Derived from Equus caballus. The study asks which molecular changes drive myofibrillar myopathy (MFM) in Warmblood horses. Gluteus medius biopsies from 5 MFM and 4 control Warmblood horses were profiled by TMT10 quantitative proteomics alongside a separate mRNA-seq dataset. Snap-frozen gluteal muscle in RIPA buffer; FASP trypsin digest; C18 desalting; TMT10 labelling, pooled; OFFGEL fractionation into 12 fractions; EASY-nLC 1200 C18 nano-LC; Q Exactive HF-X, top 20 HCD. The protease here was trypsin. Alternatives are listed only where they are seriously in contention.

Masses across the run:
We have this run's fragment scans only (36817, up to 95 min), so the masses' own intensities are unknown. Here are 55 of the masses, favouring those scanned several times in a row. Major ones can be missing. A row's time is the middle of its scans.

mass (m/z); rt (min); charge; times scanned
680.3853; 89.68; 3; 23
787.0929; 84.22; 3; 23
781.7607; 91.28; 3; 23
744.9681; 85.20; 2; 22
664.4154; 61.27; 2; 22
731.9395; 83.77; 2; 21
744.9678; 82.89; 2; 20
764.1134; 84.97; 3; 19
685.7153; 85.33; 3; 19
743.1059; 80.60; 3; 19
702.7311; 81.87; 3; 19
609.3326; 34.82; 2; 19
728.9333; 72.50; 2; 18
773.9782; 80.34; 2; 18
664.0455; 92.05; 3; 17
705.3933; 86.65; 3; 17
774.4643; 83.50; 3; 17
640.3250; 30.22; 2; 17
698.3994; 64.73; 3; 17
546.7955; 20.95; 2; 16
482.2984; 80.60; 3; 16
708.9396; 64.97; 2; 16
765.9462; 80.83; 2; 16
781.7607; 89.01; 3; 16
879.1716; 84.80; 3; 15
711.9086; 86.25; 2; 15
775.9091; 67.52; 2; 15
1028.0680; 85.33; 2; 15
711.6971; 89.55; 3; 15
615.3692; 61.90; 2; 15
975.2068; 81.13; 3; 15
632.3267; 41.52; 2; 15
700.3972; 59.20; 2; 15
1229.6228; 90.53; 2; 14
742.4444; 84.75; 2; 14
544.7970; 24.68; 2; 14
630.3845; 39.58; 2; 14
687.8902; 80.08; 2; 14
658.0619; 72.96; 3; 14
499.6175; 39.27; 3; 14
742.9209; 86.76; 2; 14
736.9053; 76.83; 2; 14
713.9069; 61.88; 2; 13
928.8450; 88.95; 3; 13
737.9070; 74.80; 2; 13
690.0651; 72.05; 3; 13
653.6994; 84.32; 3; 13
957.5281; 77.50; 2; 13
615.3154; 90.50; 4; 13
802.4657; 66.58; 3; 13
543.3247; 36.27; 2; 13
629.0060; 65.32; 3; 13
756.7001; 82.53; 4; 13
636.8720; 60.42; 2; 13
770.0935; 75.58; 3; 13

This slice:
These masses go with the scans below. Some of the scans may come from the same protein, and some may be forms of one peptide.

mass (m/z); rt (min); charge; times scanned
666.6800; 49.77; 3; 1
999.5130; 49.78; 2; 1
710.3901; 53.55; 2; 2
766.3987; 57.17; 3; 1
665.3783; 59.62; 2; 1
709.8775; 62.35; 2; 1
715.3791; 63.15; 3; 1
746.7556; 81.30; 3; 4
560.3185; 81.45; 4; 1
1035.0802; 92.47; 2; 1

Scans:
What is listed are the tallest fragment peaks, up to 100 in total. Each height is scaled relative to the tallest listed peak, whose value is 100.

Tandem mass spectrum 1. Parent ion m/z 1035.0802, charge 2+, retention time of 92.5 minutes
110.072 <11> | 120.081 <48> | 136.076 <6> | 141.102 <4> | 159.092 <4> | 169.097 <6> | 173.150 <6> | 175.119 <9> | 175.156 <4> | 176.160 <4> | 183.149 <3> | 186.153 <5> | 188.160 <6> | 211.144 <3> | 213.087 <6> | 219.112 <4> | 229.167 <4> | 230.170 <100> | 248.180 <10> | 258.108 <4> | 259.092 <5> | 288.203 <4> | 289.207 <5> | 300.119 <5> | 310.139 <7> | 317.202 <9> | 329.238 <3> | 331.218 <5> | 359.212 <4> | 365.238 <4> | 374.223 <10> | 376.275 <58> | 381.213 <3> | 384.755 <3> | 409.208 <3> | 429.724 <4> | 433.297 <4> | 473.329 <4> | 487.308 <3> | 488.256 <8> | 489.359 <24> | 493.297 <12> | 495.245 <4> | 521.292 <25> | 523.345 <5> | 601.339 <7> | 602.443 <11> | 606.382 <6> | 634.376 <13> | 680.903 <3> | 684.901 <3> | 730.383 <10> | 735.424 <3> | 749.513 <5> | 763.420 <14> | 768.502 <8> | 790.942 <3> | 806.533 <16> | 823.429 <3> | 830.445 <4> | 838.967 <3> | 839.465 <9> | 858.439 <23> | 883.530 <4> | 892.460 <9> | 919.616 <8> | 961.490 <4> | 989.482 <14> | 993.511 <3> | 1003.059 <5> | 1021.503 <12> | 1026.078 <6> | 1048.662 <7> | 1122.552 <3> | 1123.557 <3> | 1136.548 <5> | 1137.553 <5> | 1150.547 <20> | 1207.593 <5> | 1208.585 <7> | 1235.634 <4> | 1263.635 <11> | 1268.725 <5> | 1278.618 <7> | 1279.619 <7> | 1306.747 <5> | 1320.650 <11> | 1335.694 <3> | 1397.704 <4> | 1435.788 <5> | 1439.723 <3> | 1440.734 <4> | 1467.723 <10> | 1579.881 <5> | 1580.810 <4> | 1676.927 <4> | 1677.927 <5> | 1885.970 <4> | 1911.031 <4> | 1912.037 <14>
Likeliest peptide: (+229.16)-SGFIEEEELGFILK(+229.16)
Confidence in the match: very strong, 99%
Peaks accounted for: whole tag = 230.170, y1 = 376.275, imm. F = 120.081, b3 = 521.292, y2 = 489.359, b8 = 1150.547, y5 = 806.533, b5 = 763.420, b4 = 634.376, b7 = 1021.503, a3 = 493.297, y3 = 602.443, b10 = 1320.650, b9 = 1263.635, b11 = 1467.723, b2 = 374.223, b6 = 892.460, y12-H2O++ = 839.465, b1 = 317.202, y6 = 919.616, y7 = 1048.662, a4 = 606.382, prec-H2O++ = 1026.078, y9 = 1306.747, a1 = 289.207, int(EE) = 259.092, y10 = 1435.788, y12-H2O = 1677.927, y4 = 749.513, b12 = 1580.810, a11 isotope = 1440.734, a9 = 1235.634, a7 = 993.511, a5 = 735.424, a11 = 1439.723, a8 isotope = 1123.557, a8 = 1122.552

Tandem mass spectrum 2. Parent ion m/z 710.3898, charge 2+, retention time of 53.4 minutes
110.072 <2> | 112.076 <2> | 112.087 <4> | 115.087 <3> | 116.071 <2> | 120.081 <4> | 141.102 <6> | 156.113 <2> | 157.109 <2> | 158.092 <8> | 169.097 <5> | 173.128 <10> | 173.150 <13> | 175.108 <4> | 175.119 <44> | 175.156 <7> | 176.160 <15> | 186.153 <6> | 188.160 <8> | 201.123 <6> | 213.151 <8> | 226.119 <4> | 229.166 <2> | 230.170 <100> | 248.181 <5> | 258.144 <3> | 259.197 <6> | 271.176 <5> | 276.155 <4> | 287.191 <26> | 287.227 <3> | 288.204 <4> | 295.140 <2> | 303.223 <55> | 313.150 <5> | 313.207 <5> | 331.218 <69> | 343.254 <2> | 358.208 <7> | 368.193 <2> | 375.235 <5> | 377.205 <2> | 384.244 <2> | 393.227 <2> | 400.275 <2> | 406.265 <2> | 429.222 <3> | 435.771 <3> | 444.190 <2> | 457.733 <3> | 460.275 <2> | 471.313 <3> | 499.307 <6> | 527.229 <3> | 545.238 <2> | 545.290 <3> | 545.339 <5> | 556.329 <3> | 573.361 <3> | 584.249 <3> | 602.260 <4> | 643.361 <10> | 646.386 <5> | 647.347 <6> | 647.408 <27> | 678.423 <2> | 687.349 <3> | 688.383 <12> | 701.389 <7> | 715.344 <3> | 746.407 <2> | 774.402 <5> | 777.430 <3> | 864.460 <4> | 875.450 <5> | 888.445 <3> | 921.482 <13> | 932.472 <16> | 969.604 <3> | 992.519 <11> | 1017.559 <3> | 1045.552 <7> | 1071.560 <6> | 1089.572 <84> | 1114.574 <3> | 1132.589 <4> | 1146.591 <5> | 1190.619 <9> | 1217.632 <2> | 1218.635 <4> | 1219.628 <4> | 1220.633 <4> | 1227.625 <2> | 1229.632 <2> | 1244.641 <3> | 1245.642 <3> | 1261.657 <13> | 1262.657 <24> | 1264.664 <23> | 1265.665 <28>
Likeliest peptide: (+229.16)-TPAGSMTGISIR
Confidence in the match: very strong, 99%
Peaks accounted for: whole tag = 230.170, y11 = 1089.572, b1 = 331.218, a1 = 303.223, y1 = 175.119, b8 = 932.472, y9 = 921.482, y10 = 992.519, b5 = 643.361, int(IS-CO) = 173.128, y1-NH3 = 158.092, prec-H2O++ = 701.389, b9 = 1045.552, y3-NH3 = 358.208, y11-H2O = 1071.560, int(IS) = 201.123, b3 = 499.307, int(PA-CO) = 141.102, y2-NH3 = 271.176, int(PAGS) = 313.150, b7 = 875.450, b6 = 774.402, y6 = 646.386, y5 = 545.339, int(PA) = 169.097, y3 = 375.235, y2 = 288.204, b10 = 1132.589, y8 = 864.460, imm. R-NH3 = 112.087, int(PAG) = 226.119, y7 = 777.430, int(GIS) = 258.144, b4 = 556.329, b10-H2O = 1114.574, y11++ = 545.290, a3 = 471.313, a9 = 1017.559, int(PAGSM) = 444.190, int(PAGSMT) = 545.238, a2 = 400.275, y1-H2O = 157.109, a6 = 746.407

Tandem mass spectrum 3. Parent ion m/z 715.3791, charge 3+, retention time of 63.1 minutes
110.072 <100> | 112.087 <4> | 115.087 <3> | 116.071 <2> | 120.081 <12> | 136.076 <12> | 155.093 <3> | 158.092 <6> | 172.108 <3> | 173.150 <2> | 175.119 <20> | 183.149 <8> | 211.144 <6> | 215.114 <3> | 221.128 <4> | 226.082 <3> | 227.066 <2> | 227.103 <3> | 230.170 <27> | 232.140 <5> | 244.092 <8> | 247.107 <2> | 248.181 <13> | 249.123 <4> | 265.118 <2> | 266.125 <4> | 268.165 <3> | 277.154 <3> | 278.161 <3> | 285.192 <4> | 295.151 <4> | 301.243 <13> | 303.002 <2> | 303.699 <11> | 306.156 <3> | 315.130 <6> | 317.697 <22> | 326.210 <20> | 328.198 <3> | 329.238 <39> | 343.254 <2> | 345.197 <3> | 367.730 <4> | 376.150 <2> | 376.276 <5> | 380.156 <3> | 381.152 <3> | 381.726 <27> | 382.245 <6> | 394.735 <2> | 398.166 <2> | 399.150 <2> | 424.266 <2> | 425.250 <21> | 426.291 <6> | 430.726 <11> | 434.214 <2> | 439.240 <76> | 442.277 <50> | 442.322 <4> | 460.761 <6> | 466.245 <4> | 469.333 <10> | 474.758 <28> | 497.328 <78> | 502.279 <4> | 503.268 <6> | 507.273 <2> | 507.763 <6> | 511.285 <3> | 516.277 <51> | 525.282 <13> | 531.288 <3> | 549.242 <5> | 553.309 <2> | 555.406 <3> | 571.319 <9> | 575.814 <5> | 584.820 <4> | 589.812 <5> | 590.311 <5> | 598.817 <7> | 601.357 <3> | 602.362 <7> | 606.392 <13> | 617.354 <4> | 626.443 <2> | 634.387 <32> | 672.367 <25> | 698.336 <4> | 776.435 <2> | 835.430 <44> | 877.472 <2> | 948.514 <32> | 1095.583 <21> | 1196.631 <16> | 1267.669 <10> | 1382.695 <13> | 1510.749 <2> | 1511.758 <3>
Likeliest peptide: (+229.16)-VPAHQDATFLYTEPLGR
Confidence in the match: very strong, 99%
Peaks accounted for: imm. H = 110.072, b3 = 497.328, b6++ = 439.240, b8-H2O++ = 516.277, y4 = 442.277, y7 = 835.430, b1 = 329.238, b7 = 948.514, b4 = 634.387, b7++ = 474.758, whole tag = 230.170, b5++ = 381.726, y6 = 672.367, b4++ = 317.697, y4-NH3 = 425.250, y9 = 1095.583, y1 = 175.119, b9 = 1196.631, a1 = 301.243, b8++ = 525.282, a4 = 606.392, y12 = 1382.695, imm. Y = 136.076, imm. F = 120.081, b6-NH3++ = 430.726, a3 = 469.333, y11 = 1267.669, y5 = 571.319, int(QD) = 244.092, int(PL-CO) = 183.149, b9++ = 598.817, b2 = 426.291, y1-NH3 = 158.092, int(QDA) = 315.130, int(PL) = 211.144, b9-H2O++ isotope = 590.311, b9-H2O++ = 589.812, y2 = 232.140, int(PAHQD) = 549.242, int(HQ) = 266.125, int(TF) = 249.123, b7-NH3++ = 466.245, imm. R-NH3 = 112.087, int(TF-CO) = 221.128, int(PAH) = 306.156, int(PLG) = 268.165, int(EP) = 227.103, int(HQD) = 381.152, y13 isotope = 1511.758, y2-NH3 = 215.114, int(LY) = 277.154, y3-NH3 = 328.198, b6 = 877.472, int(PAHQ) = 434.214, int(YT-H2O) = 247.107, y13 = 1510.749, y4-H2O = 424.266, int(YT) = 265.118, y5-H2O = 553.309

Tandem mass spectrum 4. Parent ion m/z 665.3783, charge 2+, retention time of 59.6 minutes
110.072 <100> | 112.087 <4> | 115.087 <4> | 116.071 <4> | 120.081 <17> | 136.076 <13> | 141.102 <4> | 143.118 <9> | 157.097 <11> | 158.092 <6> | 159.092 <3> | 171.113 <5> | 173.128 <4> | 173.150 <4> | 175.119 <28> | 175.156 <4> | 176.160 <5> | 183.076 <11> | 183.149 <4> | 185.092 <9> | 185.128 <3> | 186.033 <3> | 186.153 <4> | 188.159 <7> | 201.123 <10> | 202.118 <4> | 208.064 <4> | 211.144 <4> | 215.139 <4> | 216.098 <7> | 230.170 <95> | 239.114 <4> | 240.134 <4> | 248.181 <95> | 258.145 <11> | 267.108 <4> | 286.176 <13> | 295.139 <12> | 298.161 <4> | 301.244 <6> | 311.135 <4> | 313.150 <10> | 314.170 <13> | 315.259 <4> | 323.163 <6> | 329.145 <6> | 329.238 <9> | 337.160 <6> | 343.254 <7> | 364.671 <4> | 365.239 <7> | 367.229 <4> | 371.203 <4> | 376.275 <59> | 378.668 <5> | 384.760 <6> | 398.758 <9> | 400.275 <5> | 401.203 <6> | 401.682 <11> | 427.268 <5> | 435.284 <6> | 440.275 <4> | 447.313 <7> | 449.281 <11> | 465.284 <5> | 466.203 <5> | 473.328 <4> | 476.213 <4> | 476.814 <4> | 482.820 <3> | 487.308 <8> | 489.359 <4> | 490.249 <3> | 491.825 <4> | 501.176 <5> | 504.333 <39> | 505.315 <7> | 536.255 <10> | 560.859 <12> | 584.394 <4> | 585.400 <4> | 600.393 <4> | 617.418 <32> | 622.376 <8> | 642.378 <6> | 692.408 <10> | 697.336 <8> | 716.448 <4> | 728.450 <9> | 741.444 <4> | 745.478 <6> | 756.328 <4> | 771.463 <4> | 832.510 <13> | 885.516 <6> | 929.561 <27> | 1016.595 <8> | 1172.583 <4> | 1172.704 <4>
Likeliest peptide: (+42.01)-TGLSPSQLQK(+229.16)
Confidence in the match: very strong, 99%
Peaks accounted for: whole tag = 230.170, y1 = 376.275, y2 = 504.333, y3 = 617.418, y6 = 929.561, y5 = 832.510, b3 = 314.170, a3 = 286.176, int(PSQ-H2O) = 295.139, int(GLS) = 258.145, b2-H2O = 183.076, int(PSQ) = 313.150, y4-NH3 = 728.450, y2-NH3 = 487.308, y7 = 1016.595, b4 = 401.203, y4 = 745.478, y6++ = 465.284, int(GLS-H2O) = 240.134, a1 = 116.071, y3-NH3 = 600.393

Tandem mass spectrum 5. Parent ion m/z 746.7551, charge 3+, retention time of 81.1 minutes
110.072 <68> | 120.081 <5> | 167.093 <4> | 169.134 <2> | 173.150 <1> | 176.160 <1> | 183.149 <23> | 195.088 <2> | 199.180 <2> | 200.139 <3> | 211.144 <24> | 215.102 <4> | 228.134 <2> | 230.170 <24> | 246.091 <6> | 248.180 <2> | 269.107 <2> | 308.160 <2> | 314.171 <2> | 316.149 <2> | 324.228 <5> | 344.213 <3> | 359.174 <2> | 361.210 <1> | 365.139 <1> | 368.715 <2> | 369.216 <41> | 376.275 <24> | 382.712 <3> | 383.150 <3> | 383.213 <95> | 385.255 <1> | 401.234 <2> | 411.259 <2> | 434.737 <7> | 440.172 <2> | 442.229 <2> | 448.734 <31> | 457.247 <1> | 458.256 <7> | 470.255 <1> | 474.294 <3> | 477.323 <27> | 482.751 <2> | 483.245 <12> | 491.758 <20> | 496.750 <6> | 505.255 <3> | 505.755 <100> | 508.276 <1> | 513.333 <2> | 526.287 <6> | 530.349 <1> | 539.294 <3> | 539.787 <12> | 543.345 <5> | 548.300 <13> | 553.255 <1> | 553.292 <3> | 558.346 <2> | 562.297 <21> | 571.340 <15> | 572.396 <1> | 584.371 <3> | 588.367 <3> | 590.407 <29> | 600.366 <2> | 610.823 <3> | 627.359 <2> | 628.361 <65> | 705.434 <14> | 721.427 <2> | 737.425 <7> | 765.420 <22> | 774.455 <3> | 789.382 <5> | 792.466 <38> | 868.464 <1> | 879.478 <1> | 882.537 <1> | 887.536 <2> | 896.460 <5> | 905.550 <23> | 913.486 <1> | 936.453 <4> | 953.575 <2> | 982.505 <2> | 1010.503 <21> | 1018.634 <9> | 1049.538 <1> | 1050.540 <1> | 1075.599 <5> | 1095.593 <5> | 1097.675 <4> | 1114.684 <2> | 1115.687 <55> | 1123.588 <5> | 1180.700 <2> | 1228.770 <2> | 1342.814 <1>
Likeliest peptide: (+229.16)-NGGLGHMNIPLLSDLTK(+229.16)
Confidence in the match: very strong, 99%
Peaks accounted for: b8++ = 505.755, b6++ = 383.213, imm. H = 110.072, b5 = 628.361, y8 = 1115.687, y5 = 792.466, b7++ = 448.734, y3 = 590.407, y2 = 477.323, y1 = 376.275, whole tag = 230.170, int(IP) = 211.144, y6 = 905.550, int(IP-CO) = 183.149, b6 = 765.420, b8 = 1010.503, b9++ = 562.297, b4 = 571.340, y4 = 705.434, y7 = 1018.634, y11++ = 737.425, b3 = 458.256, b8-H2O++ = 496.750, int(MN) = 246.091, int(PLLSD) = 526.287, a4 = 543.345, b7 = 896.460, a9 = 1095.593, int(IPL) = 324.228, b9 = 1123.588, int(GH-CO) = 167.093, y8-H2O = 1097.675, b10++ = 610.823, int(HMN) = 383.150, int(NI-CO) = 200.139, b1 = 344.213, y5-H2O = 774.455, b9-H2O++ = 553.292, int(LSD) = 316.149, a8 = 982.505, int(GH) = 195.088, y8++ = 558.346, int(PLLS) = 411.259, y9 = 1228.770, y6-H2O = 887.536, int(NI) = 228.134, int(GHMN) = 440.172, b2 = 401.234, int(HM) = 269.107, a5 = 600.366, int(MNI) = 359.174, a7 = 868.464, y10 = 1342.814, y3-H2O = 572.396

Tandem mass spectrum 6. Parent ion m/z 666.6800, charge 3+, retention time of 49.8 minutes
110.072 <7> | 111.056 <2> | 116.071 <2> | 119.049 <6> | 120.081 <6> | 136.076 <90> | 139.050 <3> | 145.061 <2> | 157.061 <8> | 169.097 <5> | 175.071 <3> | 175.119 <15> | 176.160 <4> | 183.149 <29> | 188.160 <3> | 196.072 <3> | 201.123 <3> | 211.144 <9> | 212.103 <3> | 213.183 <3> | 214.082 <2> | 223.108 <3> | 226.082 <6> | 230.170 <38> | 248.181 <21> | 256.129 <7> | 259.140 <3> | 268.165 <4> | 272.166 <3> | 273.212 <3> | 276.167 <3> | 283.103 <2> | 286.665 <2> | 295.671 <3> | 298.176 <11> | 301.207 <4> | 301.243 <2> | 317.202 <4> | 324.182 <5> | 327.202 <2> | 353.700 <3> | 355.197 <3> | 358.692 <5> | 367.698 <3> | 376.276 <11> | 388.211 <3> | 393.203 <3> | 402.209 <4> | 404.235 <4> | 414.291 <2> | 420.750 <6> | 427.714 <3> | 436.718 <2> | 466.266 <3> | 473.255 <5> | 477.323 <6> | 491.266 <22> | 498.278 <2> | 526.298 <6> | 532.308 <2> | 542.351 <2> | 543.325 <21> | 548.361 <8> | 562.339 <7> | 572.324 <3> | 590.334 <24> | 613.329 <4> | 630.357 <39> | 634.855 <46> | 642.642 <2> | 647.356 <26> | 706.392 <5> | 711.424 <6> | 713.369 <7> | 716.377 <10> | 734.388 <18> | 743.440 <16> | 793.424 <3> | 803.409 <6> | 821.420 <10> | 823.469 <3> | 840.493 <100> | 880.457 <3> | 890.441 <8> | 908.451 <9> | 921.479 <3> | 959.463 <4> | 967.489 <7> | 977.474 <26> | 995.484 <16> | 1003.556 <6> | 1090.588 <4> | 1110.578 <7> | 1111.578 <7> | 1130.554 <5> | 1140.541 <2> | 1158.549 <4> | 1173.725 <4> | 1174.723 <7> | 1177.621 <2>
Likeliest peptide: (+229.16)-SSSVGSSSSYPISPAVTR
Confidence in the match: very strong, 99%
Peaks accounted for: y8 = 840.493, imm. Y = 136.076, y6 = 630.357, whole tag = 230.170, int(PI-CO) = 183.149, b9-H2O = 977.474, b5 = 647.356, b4 = 590.334, b3 = 491.266, y5 = 543.325, b6 = 734.388, y7 = 743.440, b9 = 995.484, y1 = 175.119, int(PIS) = 298.176, b6-H2O = 716.377, b7 = 821.420, int(PI) = 211.144, b8 = 908.451, int(SS-H2O) = 157.061, b8-H2O = 890.441, a9 = 967.489, a4 = 562.339, int(SPA) = 256.129, y9 = 1003.556, y5-NH3 = 526.298, b7-H2O = 803.409, y8++ = 420.750, int(PA) = 169.097, b3-H2O = 473.255, a10 = 1130.554, a6 = 706.392, int(PAV) = 268.165, b1 = 317.202, b2 = 404.235, b10 = 1158.549, y6-NH3 = 613.329, y10 = 1090.588, y2-NH3 = 259.140, y5++ = 272.166, y2 = 276.167, y8-NH3 = 823.469, int(SPAV) = 355.197, a7 = 793.424, int(IS) = 201.123, int(PISPA) = 466.266, a8 = 880.457, int(SS) = 175.071, b4-H2O = 572.324, int(GS) = 145.061, y11 = 1177.621, b10-H2O = 1140.541

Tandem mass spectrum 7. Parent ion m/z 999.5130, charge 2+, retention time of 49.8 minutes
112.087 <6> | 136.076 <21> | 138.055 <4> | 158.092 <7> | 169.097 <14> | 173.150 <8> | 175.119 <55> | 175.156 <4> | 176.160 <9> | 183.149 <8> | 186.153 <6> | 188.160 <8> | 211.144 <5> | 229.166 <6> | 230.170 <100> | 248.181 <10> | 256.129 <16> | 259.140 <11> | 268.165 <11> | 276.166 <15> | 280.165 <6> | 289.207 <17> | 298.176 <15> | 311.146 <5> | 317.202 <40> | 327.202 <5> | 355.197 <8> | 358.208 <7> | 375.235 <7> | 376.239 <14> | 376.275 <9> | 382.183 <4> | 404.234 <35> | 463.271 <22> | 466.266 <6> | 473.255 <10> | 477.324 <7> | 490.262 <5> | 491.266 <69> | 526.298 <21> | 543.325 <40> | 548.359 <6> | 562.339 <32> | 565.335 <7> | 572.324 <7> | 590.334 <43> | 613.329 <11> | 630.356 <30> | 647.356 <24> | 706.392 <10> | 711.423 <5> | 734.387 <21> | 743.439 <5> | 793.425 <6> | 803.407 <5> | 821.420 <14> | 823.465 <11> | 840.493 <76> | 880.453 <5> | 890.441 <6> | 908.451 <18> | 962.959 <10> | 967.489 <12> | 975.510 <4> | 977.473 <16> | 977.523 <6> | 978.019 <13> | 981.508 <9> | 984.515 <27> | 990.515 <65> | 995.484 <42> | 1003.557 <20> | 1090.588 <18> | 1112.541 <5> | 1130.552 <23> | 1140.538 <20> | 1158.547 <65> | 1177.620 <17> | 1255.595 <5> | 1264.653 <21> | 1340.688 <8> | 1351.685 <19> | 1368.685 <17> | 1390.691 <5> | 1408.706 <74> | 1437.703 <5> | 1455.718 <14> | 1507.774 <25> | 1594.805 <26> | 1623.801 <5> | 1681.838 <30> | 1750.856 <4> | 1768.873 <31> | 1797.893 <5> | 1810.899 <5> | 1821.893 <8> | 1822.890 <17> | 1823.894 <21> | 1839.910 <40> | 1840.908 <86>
The same neutral mass as scan 6, in a different charge state and at about the same time. Shared peaks include that scan's y2, y5, y6, y7, y8, y9, y10 and y11.
Likeliest peptide: (+229.16)-SSSVGSSSSYPISPAVTR
Confidence in the match: very strong, 99%
Peaks accounted for: whole tag = 230.170, y8 = 840.493, y14 = 1408.706, b3 = 491.266, prec-H2O++ = 990.515, b10 = 1158.547, y1 = 175.119, b4 = 590.334, b9 = 995.484, b1 = 317.202, y5 = 543.325, b2 = 404.234, a4 = 562.339, y17 = 1681.838, y6 = 630.356, y16 = 1594.805, y15 = 1507.774, b5 = 647.356, a10 = 1130.552, a3 = 463.271, y5-NH3 = 526.298, b6 = 734.387, imm. Y = 136.076, y12 = 1264.653, y9 = 1003.557, b10-H2O = 1140.538, y13 = 1351.685, b8 = 908.451, y10 = 1090.588, y11 = 1177.620, b12 = 1368.685, a1 = 289.207, int(SPA) = 256.129, b9-H2O = 977.473, y2 = 276.166, int(PIS) = 298.176, b13 = 1455.718, int(PA) = 169.097, a2 = 376.239, b7 = 821.420, a9 = 967.489, int(PAV) = 268.165, y8-NH3 = 823.465, y2-NH3 = 259.140, y6-NH3 = 613.329, a6 = 706.392, b3-H2O = 473.255, a12 = 1340.688, int(SPAV) = 355.197, int(PI-CO) = 183.149, int(PISPAV) = 565.335, y3 = 375.235, y1-NH3 = 158.092, b4-H2O = 572.324, y3-NH3 = 358.208, int(PISPA) = 466.266, a7 = 793.425, imm. R-NH3 = 112.087, b8-H2O = 890.441, int(PIS-H2O) = 280.165, y14-H2O = 1390.691, int(PI) = 211.144, y7 = 743.439, b15 = 1623.801, a8 = 880.453, b11 = 1255.595, b13-H2O = 1437.703, b7-H2O = 803.407

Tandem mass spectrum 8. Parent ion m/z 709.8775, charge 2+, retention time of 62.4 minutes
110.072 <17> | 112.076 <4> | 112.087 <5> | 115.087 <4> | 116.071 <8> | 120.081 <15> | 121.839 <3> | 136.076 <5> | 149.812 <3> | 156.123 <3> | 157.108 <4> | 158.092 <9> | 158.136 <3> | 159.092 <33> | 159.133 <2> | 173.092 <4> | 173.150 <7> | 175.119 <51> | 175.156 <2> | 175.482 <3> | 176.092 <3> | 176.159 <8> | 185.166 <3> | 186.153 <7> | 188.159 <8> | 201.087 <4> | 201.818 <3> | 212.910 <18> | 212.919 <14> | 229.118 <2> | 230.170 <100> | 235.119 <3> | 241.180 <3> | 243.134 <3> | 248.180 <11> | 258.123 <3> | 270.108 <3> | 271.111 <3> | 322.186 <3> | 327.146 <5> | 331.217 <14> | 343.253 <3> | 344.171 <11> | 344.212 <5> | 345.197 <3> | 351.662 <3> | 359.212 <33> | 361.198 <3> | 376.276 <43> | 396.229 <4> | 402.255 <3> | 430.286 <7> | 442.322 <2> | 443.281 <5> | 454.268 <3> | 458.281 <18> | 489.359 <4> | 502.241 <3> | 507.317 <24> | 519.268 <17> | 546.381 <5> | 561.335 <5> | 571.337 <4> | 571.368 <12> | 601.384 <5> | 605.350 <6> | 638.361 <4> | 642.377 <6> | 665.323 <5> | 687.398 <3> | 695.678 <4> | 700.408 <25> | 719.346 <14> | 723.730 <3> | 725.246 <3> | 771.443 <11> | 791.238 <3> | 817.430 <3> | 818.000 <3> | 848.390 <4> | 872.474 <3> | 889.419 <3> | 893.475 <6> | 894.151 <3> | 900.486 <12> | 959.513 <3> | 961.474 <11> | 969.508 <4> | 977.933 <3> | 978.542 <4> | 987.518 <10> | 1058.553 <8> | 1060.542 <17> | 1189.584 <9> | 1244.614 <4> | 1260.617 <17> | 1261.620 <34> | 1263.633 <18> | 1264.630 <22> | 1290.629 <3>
Likeliest peptide: (+229.16)-EVLEAESAWR
Confidence in the match: very strong, 99%
Peaks accounted for: whole tag = 230.170, y1 = 175.119, b1 = 359.212, imm. W = 159.092, b4 = 700.408, b2 = 458.281, y9 = 1060.542, y4 = 519.268, y6 = 719.346, a1 = 331.217, b3 = 571.368, b6 = 900.486, b5 = 771.443, y8 = 961.474, y2-NH3 = 344.171, b7 = 987.518, y1-NH3 = 158.092, b8 = 1058.553, a2 = 430.286, imm. R-NH3 = 112.087, b7-H2O = 969.508, y7 = 848.390, y1-H2O = 157.108, y2 = 361.198, a7 = 959.513, y4-NH3 = 502.241, y6-NH3++ = 351.662

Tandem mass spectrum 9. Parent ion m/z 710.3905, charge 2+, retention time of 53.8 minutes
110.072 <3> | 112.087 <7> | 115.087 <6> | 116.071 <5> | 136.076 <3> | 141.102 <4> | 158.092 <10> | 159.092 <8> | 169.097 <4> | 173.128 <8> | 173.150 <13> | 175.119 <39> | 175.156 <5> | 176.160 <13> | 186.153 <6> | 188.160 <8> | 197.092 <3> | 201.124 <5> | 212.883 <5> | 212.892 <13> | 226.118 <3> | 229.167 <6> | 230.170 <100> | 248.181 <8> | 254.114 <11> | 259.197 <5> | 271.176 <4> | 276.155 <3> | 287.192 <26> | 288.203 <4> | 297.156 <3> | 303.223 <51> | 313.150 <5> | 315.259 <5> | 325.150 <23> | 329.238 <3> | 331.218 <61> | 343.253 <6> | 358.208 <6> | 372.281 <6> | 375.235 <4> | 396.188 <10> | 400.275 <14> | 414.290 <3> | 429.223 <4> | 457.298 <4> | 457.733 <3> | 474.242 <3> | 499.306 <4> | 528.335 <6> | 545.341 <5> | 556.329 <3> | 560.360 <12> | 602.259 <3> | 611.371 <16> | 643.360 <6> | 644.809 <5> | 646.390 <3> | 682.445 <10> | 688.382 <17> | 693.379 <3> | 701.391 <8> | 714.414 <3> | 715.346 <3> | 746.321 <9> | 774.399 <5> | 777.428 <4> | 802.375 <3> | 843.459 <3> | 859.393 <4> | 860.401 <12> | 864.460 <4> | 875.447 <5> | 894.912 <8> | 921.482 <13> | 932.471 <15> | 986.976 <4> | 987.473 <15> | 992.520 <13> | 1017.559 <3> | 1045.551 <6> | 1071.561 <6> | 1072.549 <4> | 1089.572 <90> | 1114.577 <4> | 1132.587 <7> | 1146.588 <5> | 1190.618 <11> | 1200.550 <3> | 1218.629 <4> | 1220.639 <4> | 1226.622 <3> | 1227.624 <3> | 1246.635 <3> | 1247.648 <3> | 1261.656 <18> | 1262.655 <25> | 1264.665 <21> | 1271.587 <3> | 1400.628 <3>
Same precursor as scan 2 and at about the same time. The peaks in common include that scan's y3, y5, y6, y7, y8, y9, y10 and y11.
Likeliest peptide: (+229.16)-TPAGSMTGISIR
Confidence in the match: very strong, 99%
Peaks accounted for: whole tag = 230.170, y11 = 1089.572, b1 = 331.218, a1 = 303.223, y1 = 175.119, b8 = 932.471, a2 = 400.275, y9 = 921.482, y10 = 992.520, y1-NH3 = 158.092, prec-H2O++ = 701.391, int(IS-CO) = 173.128, b10 = 1132.587, imm. R-NH3 = 112.087, y3-NH3 = 358.208, b9 = 1045.551, b5 = 643.360, y11-H2O = 1071.561, a4 = 528.335, b7 = 875.447, b6 = 774.399, int(IS) = 201.124, int(PAGS) = 313.150, y5 = 545.341, y8 = 864.460, y3 = 375.235, y7 = 777.428, b3 = 499.306, b10-H2O = 1114.577, y11-NH3 = 1072.549, y2 = 288.203, int(PA-CO) = 141.102, int(PA) = 169.097, y2-NH3 = 271.176, y6 = 646.390, a9 = 1017.559, int(PAG) = 226.118, b4 = 556.329

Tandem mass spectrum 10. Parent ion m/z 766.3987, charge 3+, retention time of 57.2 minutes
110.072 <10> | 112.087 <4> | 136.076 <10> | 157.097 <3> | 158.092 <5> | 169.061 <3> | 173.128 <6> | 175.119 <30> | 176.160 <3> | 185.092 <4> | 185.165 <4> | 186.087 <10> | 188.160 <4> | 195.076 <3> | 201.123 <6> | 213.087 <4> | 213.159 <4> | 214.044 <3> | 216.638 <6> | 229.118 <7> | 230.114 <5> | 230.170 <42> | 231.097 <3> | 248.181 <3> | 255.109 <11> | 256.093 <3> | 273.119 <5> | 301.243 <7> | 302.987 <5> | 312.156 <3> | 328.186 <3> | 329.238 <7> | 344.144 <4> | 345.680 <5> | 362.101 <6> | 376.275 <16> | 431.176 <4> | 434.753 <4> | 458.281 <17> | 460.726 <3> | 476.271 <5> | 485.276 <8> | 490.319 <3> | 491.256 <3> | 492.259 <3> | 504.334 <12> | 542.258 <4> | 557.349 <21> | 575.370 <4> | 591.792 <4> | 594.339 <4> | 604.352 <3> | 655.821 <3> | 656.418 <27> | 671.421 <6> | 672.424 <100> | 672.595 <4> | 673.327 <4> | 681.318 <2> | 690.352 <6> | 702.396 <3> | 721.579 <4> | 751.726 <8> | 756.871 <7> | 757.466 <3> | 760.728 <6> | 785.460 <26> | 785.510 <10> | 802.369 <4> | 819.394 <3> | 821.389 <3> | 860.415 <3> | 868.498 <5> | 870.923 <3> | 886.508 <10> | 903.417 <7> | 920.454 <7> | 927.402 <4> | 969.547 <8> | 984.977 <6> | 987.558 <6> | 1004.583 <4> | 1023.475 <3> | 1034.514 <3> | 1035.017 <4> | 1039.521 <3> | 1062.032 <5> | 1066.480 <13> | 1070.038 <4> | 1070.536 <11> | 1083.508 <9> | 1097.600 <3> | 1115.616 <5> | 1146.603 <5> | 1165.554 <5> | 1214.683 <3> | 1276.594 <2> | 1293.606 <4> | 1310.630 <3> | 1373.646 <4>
Likeliest peptide: (+229.16)-VEVVETTQVYTEEETRR
Confidence in the match: very strong, 99%
Peaks accounted for: whole tag = 230.170, y1 = 175.119, b4 = 656.418, b5 = 785.460, b3 = 557.349, b2 = 458.281, y8-NH3 = 1066.480, imm. Y = 136.076, b6 = 886.508, y8 = 1083.508, b7-H2O = 969.547, y7-NH3 = 903.417, b1 = 329.238, y12++ = 756.871, a1 = 301.243, int(EV) = 229.118, int(EV-CO) = 201.123, prec-NH3+++ = 760.728, y5 = 690.352, y16++ = 984.977, y3++ = 216.638, b7 = 987.558, int(TQ) = 230.114, y5++ = 345.680, b8 = 1115.616, b16++ = 1062.032, y9-NH3 = 1165.554, y1-NH3 = 158.092, b6-H2O = 868.498, int(ET-H2O) = 213.087, y6-NH3 = 802.369, y9++ = 591.792, y5-NH3 = 673.327, y8++ = 542.258, y10-NH3 = 1293.606, imm. R-NH3 = 112.087, y6 = 819.394, int(ET) = 231.097, int(EVV) = 328.186, a5 = 757.466, b8-H2O = 1097.600, y13++ = 821.389, y10 = 1310.630, y7++ = 460.726, y10++ = 655.821, b9 = 1214.683, y14++ = 870.923

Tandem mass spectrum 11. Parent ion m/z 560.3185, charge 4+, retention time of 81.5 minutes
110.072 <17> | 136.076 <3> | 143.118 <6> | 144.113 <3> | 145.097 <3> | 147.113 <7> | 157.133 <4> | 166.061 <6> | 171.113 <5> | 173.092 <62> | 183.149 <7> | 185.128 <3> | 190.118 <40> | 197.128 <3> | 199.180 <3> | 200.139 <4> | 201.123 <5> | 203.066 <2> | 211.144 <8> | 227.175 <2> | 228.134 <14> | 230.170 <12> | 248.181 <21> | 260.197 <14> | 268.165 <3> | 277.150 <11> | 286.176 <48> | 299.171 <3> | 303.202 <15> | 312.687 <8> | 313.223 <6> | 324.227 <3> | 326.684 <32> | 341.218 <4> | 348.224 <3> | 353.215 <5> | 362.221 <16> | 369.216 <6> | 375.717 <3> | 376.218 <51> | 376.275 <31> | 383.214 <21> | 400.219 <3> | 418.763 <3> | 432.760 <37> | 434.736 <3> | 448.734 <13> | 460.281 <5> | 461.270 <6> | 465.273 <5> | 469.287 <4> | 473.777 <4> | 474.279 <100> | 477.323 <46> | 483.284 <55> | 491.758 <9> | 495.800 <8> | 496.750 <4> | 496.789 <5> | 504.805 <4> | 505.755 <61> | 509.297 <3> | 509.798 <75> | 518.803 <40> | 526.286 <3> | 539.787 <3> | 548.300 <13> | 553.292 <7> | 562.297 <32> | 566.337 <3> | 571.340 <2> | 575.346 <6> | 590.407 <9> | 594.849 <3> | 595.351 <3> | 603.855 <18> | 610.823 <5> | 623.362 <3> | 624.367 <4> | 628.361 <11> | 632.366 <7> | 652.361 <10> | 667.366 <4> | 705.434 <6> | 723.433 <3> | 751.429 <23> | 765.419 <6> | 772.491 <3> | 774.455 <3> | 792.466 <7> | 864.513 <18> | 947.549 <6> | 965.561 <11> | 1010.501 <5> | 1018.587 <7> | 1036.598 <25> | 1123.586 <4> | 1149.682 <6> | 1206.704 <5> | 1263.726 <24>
The same neutral mass as scan 5, in a different charge state and at about the same time. Shared peaks include that scan's b9, b9++, b10++, y1, y2, y3, y4 and y5.
Likeliest peptide: (+229.16)-NGGLGHMNIPLLSDLTK(+229.16)
Confidence in the match: very strong, 99%
Peaks accounted for: b8++ = 505.755, y2 = 477.323, b9++ = 562.297, y1 = 376.275, b6++ = 383.214, imm. H = 110.072, int(GGL) = 228.134, b7++ = 448.734, whole tag = 230.170, b5 = 628.361, y3 = 590.407, b9-H2O++ = 553.292, y5 = 792.466, y4 = 705.434, b6 = 765.419, b8 = 1010.501, b10++ = 610.823, b8-H2O++ = 496.750, b9 = 1123.586, b11++ = 667.366, int(PLLSD) = 526.286, y5-H2O = 774.455, int(IPL) = 324.227, b4 = 571.340

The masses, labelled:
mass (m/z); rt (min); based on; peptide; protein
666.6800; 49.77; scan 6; (+229.16)-SSSVGSSSSYPISPAVTR; PLEC
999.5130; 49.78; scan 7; (+229.16)-SSSVGSSSSYPISPAVTR; PLEC
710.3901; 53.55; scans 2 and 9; (+229.16)-TPAGSMTGISIR; NUP188
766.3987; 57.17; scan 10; (+229.16)-VEVVETTQVYTEEETRR; PLEC
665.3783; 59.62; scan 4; (+42.01)-TGLSPSQLQK(+229.16); NUP188
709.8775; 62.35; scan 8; (+229.16)-EVLEAESAWR; PLEC
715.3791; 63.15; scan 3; (+229.16)-VPAHQDATFLYTEPLGR; NUP188
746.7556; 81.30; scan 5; (+229.16)-NGGLGHMNIPLLSDLTK(+229.16); PRDX3
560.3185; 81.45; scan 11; (+229.16)-NGGLGHMNIPLLSDLTK(+229.16); PRDX3
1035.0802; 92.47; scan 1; (+229.16)-SGFIEEEELGFILK(+229.16); pvalb1

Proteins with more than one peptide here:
- Scans 2, 3, 4 and 9: 3 peptides of Nucleoporin NUP188 (NUP188, A0A9L0RLN4). These scans cover residues 2-11, 234-250 and 286-297 of its 2098 residues.
- Scans 6, 7, 8 and 10: 3 peptides of Plectin (PLEC, A0A9L0RSR0). These scans cover residues 3779-3795, 3905-3914 and 4477-4494 of its 4777 residues.